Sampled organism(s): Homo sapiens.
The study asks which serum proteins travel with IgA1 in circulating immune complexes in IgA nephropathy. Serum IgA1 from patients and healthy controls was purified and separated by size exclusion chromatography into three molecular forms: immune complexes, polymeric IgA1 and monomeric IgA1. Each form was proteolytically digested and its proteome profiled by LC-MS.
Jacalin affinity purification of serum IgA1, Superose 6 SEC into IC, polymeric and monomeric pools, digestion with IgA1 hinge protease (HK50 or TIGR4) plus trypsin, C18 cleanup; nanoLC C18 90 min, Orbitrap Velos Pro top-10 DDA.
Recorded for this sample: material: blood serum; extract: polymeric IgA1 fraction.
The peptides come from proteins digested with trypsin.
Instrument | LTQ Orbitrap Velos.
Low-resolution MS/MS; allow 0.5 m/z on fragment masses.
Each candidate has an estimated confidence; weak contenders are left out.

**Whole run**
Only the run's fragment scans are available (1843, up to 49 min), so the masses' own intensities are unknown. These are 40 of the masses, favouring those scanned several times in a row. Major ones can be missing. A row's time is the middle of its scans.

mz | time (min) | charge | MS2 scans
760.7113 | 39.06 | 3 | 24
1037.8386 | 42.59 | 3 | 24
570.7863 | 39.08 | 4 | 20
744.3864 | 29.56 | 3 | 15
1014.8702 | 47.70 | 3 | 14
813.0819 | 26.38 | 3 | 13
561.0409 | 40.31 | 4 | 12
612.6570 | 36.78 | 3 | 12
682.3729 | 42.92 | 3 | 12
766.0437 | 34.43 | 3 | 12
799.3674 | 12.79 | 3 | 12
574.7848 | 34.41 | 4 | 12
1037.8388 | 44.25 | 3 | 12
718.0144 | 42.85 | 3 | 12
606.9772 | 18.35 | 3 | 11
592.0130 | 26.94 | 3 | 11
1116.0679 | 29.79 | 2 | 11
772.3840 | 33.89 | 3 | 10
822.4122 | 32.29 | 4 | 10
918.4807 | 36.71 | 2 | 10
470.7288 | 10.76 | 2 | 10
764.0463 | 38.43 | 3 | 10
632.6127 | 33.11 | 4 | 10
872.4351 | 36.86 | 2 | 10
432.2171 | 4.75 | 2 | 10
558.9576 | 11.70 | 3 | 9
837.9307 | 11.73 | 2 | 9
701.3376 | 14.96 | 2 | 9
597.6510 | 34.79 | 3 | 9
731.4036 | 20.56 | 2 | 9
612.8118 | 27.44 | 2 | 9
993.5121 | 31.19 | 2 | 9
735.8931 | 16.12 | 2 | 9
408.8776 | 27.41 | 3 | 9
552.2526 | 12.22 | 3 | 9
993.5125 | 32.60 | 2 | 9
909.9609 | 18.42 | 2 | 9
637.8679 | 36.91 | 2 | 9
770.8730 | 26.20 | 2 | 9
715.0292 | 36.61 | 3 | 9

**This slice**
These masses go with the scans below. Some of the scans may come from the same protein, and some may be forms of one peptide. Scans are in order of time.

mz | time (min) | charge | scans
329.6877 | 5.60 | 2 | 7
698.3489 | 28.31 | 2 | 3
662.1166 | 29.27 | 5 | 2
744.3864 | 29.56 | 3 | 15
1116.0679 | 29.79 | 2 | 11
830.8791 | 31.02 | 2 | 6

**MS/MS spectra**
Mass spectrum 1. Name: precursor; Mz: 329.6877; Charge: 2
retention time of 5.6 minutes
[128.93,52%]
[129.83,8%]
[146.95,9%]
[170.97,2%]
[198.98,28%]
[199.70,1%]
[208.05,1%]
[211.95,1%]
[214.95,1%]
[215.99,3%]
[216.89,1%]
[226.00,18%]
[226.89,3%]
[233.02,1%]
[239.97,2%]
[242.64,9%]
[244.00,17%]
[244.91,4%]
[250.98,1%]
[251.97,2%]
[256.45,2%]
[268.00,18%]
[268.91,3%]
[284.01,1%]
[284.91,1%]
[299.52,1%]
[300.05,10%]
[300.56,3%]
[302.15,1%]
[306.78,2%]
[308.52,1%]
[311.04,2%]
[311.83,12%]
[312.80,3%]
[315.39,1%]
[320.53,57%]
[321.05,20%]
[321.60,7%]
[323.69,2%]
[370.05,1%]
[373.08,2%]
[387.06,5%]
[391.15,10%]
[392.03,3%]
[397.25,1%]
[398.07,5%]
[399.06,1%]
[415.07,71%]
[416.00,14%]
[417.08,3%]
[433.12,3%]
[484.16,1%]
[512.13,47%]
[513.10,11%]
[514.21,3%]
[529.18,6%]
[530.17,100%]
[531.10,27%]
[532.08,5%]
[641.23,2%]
Rank 1: KPGSGGR
Est. probability: 50%
What each peak is: 530.17 -> y6 | 320.53 -> p-H2O²⁺ | 531.10 -> y6 13C | 226.00 -> b2 | 242.64 -> b6²⁺ | 433.12 -> y5

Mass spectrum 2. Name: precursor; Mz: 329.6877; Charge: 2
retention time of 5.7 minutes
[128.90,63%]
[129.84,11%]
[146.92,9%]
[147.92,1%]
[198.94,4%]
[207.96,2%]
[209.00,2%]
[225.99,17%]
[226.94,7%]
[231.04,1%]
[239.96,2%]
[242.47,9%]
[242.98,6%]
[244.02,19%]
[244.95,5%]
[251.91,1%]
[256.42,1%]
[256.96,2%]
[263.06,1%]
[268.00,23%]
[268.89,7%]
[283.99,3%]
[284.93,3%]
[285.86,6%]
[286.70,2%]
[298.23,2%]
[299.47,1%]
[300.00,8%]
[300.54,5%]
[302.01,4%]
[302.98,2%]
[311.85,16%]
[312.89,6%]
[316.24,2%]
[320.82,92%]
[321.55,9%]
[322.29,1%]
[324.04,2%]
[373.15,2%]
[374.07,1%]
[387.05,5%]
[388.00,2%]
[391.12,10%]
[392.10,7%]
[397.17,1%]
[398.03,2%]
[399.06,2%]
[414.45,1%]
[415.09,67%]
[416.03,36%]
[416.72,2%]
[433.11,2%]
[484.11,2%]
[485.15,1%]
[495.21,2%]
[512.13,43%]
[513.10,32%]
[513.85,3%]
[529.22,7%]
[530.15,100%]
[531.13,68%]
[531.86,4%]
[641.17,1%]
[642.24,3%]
Rank 1: KPGSGGR
Est. probability: 55%
Alternative assignments: KPSGGGR (5%)
What each peak is (first sequence): 530.15 -> y6 | 320.82 -> p-H2O²⁺ | 225.99 -> b2 | 321.55 -> p-NH3²⁺ | 433.11 -> y5 | 209.00 -> b2-NH3 | 484.11 -> b6

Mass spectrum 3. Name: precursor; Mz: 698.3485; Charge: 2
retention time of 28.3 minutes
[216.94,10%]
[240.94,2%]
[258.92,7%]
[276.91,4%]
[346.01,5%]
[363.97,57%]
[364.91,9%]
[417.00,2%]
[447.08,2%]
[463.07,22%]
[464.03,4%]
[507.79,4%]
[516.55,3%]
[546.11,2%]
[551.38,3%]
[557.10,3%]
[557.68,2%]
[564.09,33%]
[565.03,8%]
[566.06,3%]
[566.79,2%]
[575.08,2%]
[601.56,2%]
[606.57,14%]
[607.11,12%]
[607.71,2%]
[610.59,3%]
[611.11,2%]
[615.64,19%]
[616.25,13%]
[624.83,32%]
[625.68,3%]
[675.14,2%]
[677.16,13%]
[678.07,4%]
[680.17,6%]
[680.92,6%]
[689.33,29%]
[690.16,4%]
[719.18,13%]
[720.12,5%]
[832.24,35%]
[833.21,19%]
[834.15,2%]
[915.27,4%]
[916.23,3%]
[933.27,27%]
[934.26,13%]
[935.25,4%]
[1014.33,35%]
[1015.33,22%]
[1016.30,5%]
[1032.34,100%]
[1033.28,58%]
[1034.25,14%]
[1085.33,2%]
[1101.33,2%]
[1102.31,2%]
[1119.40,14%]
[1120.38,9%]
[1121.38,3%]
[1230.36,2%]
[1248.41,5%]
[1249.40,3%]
Rank 1: YFAHSILTVSEE
Est. probability: 99%
From: Immunoglobulin heavy constant mu (IGHM, P01871) (or a close relative)
What each peak is: 1032.34 -> b9 | 1033.28 -> b9 13C | 363.97 -> y3 | 1014.33 -> y9 | 832.24 -> b7 | 564.09 -> y5 | 624.83 -> b11²⁺ | 689.33 -> p-H2O²⁺ | 933.27 -> b8 | 1015.33 -> y9 13C | 463.07 -> y4 | 615.64 -> b11-H2O²⁺ | 833.21 -> b7 13C | 1119.40 -> b10 | 677.16 -> y6 | 719.18 -> b6 | 934.26 -> b8 13C | 1120.38 -> b10 13C | 364.91 -> y3 13C | 565.03 -> y5 13C | 258.92 -> y2-H2O | 346.01 -> y3-H2O | 1248.41 -> b11 | 720.12 -> b6 13C | 464.03 -> y4 13C | 678.07 -> y6 13C | 276.91 -> y2 | 915.27 -> b8-H2O | 1249.40 -> b11 13C | 1101.33 -> b10-H2O | 546.11 -> y5-H2O | 1230.36 -> b11-H2O

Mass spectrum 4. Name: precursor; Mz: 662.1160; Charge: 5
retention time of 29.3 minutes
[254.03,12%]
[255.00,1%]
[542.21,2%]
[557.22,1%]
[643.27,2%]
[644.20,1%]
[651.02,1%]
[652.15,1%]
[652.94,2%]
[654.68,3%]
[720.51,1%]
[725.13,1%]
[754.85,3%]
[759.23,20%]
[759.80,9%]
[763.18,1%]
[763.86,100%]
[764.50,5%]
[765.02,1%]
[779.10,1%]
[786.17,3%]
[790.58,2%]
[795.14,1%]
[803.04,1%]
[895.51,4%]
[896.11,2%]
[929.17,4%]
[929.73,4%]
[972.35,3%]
Rank 1: RPHETGGYMLECVCLGNGKGEWTCKPIAEK
Est. probability: 60%
From: Fibronectin (FN1, P02751), if the peptide is right
What each peak is: 254.03 -> b2

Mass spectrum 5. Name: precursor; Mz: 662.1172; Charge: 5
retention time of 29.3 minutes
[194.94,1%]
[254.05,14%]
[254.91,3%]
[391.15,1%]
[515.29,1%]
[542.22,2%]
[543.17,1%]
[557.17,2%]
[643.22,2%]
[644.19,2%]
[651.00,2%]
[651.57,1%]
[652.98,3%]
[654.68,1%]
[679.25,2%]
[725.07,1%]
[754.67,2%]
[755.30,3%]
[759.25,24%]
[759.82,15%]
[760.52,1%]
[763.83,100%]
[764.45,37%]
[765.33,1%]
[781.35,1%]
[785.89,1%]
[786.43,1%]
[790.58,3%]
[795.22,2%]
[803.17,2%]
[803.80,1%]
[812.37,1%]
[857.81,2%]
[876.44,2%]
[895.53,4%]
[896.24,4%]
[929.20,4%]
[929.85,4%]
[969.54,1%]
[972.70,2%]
Rank 1: RPHETGGYMLECVCLGNGKGEWTCKPIAEK
Est. probability: 90%
From: Fibronectin (FN1, P02751)
What each peak is: 254.05 -> b2 | 929.85 -> y26³⁺ | 896.24 -> y25³⁺

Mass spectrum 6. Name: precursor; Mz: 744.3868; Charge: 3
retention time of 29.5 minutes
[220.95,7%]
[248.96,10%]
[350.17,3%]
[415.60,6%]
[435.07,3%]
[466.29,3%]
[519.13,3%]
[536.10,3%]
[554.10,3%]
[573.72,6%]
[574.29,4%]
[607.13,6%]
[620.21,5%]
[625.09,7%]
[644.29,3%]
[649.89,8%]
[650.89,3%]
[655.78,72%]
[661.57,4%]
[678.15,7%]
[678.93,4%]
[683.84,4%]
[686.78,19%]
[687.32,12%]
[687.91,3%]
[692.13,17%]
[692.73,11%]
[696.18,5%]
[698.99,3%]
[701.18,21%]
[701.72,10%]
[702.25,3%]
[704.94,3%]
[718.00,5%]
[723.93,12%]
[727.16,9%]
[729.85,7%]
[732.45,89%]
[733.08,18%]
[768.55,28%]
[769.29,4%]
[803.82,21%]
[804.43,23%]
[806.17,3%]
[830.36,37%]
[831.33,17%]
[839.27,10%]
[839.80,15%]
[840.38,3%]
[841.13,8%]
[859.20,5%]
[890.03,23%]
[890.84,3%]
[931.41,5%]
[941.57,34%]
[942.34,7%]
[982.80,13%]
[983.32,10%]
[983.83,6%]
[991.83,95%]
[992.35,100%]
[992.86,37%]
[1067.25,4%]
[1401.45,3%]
Rank 1: TFTCTAAYPESKTPLTATLSK
Est. probability: 99%
From: Immunoglobulin heavy constant alpha 1 (IGHA1, P01876)
What each peak is: 992.35 -> y19²⁺ | 655.78 -> y19-H2O³⁺ | 830.36 -> y8 | 941.57 -> y18²⁺ | 768.55 -> y14²⁺ | 804.43 -> y15²⁺ | 890.03 -> y17²⁺ | 701.18 -> b13²⁺ | 686.78 -> y13²⁺ | 733.08 -> y7 | 831.33 -> y8 13C | 692.13 -> b13-H2O²⁺ | 839.80 -> y16²⁺ | 982.80 -> y19-H2O²⁺ | 248.96 -> b2 | 841.13 -> b8-H2O | 220.95 -> a2 | 625.09 -> b6 | 607.13 -> b6-H2O | 415.60 -> y8²⁺ | 573.72 -> y11²⁺ | 931.41 -> y9 | 620.21 -> y6 | 696.18 -> b7 | 859.20 -> b8 | 1067.25 -> b10-H2O | 466.29 -> y9²⁺ | 1401.45 -> b13 | 806.17 -> b15²⁺ | 536.10 -> b5-H2O | 554.10 -> b5 | 435.07 -> b4-H2O | 519.13 -> y5 | 350.17 -> b3

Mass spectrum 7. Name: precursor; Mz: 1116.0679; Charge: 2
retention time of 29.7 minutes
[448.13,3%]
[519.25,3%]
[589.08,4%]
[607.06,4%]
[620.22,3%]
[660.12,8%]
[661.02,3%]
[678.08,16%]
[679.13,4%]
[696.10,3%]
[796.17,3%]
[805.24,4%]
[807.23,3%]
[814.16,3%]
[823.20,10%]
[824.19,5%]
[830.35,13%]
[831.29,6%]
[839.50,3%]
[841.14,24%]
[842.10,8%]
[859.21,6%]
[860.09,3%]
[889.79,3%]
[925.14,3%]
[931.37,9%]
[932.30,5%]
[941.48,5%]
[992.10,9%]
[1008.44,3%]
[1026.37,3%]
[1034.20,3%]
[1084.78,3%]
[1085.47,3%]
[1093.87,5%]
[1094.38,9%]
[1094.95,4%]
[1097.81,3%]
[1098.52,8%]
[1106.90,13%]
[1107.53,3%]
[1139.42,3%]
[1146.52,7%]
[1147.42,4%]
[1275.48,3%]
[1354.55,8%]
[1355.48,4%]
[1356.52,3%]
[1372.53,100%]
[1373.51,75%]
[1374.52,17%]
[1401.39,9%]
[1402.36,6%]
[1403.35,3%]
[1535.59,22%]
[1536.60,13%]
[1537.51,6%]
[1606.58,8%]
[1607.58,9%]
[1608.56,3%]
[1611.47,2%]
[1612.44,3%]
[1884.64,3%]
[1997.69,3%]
Same neutral mass as scan 6, at another charge and at about the same time. Shared peaks include that scan's y5, y6, y8, y9, y16²⁺, y17²⁺, y18²⁺ and y19²⁺.
Rank 1: TFTCTAAYPESKTPLTATLSK
Est. probability: 99%
From: Immunoglobulin heavy constant alpha 1 (IGHA1, P01876)
What each peak is: 1372.53 -> y13 | 1373.51 -> y13 13C | 841.14 -> b8-H2O | 1535.59 -> y14 | 678.08 -> b7-H2O | 1536.60 -> y14 13C | 1106.90 -> p-H2O²⁺ | 830.35 -> y8 | 1401.39 -> b13 | 931.37 -> y9 | 992.10 -> y19²⁺ | 1607.58 -> y15 13C | 842.10 -> b8-H2O 13C | 1606.58 -> y15 | 1354.55 -> y13-H2O | 1146.52 -> y11 | 859.21 -> b8 | 1402.36 -> b13 13C | 932.30 -> y9 13C | 941.48 -> y18²⁺ | 1147.42 -> y11 13C | 607.06 -> b6-H2O | 620.22 -> y6 | 696.10 -> b7 | 1997.69 -> b19 | 860.09 -> b8 13C | 839.50 -> y16²⁺ | 448.13 -> y4 | 889.79 -> y17²⁺ | 519.25 -> y5 | 1884.64 -> b18 | 1275.48 -> y12 | 1611.47 -> b15

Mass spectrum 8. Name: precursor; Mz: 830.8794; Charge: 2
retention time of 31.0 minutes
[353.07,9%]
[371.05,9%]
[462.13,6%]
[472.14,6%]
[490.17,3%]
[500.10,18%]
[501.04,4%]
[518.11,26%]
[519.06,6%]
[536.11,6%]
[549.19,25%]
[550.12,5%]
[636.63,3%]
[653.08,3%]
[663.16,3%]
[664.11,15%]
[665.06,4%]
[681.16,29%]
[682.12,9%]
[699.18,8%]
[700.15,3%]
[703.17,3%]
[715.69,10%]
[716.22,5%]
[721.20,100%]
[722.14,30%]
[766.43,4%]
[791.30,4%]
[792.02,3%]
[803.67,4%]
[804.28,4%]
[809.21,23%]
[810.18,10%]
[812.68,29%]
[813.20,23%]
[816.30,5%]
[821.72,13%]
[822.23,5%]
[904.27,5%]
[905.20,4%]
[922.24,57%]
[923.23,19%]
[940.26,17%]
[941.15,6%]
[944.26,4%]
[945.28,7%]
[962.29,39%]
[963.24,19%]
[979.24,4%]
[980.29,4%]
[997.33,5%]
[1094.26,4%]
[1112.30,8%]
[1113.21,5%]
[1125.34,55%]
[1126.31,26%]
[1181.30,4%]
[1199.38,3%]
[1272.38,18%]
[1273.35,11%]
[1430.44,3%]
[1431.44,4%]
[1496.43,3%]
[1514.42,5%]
Rank 1: ETGTFYQIGDSWEK
Est. probability: 99%
From: Fibronectin (FN1, P02751)
What each peak is: 721.20 -> y6 | 922.24 -> b8-H2O | 1125.34 -> y9 | 962.29 -> y8 | 722.14 -> y6 13C | 681.16 -> b6-H2O | 1126.31 -> y9 13C | 518.11 -> b5-H2O | 549.19 -> y4 | 809.21 -> b7-H2O | 963.24 -> y8 13C | 1272.38 -> y10 | 940.26 -> b8 | 664.11 -> y5 | 821.72 -> p-H2O²⁺ | 1273.35 -> y10 13C | 715.69 -> y12²⁺ | 371.05 -> b4-H2O | 682.12 -> b6-H2O 13C | 699.18 -> b6 | 1112.30 -> b10 | 945.28 -> y8-NH3 | 462.13 -> y3 | 536.11 -> b5 | 941.15 -> b8 13C | 816.30 -> y7-H2O | 550.12 -> y4 13C | 1514.42 -> b13 | 997.33 -> b9 | 1113.21 -> b10 13C | 979.24 -> b9-H2O | 944.26 -> y8-H2O | 1181.30 -> b11-H2O | 766.43 -> y13²⁺ | 665.06 -> y5 13C | 1094.26 -> b10-H2O | 1199.38 -> b11 | 636.63 -> y10²⁺ | 1496.43 -> b13-H2O | 703.17 -> y6-H2O | 1430.44 -> y12 | 700.15 -> b6 13C

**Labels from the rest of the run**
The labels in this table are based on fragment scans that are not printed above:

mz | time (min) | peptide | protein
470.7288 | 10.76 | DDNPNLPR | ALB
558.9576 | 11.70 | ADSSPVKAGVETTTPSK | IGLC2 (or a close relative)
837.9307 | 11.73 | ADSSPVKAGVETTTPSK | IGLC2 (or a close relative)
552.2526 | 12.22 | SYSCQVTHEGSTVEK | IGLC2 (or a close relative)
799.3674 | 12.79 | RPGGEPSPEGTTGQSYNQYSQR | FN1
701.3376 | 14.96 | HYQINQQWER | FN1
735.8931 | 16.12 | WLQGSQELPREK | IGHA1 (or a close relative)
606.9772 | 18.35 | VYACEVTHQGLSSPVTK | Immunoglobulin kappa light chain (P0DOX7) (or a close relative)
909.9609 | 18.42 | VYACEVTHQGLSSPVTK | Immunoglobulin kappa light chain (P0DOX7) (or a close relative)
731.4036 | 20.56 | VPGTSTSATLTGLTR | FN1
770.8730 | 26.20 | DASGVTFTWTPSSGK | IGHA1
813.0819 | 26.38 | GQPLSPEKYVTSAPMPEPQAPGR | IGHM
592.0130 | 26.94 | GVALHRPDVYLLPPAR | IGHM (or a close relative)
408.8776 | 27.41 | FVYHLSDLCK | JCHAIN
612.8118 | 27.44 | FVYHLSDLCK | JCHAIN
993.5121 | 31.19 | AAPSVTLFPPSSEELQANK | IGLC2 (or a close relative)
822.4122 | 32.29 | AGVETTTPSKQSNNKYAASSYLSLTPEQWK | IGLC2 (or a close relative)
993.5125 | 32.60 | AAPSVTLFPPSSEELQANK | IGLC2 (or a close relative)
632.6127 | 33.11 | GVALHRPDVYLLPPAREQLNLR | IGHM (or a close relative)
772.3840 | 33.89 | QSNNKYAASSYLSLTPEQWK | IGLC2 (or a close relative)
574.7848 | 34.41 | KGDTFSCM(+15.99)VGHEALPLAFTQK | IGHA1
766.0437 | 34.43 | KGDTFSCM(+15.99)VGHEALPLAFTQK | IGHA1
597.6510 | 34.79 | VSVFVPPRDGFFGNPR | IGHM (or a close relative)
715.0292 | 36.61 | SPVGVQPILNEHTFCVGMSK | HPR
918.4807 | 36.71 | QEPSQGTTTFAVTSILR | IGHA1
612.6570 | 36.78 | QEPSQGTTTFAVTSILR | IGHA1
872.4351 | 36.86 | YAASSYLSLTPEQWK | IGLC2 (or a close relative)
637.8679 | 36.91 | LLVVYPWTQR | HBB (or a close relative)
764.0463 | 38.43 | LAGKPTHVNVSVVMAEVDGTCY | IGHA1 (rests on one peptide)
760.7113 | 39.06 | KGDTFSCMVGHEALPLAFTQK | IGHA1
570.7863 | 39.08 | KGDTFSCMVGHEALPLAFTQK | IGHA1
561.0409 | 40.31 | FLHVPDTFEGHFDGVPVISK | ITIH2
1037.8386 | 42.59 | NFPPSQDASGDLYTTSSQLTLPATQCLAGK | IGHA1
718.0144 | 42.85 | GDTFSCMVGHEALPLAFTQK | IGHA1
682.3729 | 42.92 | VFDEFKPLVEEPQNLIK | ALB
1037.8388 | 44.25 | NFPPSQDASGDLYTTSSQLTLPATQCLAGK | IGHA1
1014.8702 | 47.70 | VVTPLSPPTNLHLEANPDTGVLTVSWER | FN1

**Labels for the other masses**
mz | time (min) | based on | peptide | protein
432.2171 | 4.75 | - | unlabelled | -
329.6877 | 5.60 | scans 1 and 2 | KPGSGGR (uncertain) | -
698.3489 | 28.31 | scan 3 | YFAHSILTVSEE | IGHM (or a close relative)
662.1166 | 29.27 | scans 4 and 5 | RPHETGGYMLECVCLGNGKGEWTCKPIAEK | FN1
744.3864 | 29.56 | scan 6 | TFTCTAAYPESKTPLTATLSK | IGHA1
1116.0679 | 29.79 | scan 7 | TFTCTAAYPESKTPLTATLSK | IGHA1
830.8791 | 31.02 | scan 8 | ETGTFYQIGDSWEK | FN1

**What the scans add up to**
- Scans 5 and 8: 2 peptides of Fibronectin (FN1, P02751). These scans cover residues 156-185 and 565-578 of its 2477 residues. Scan 4 may belong here too.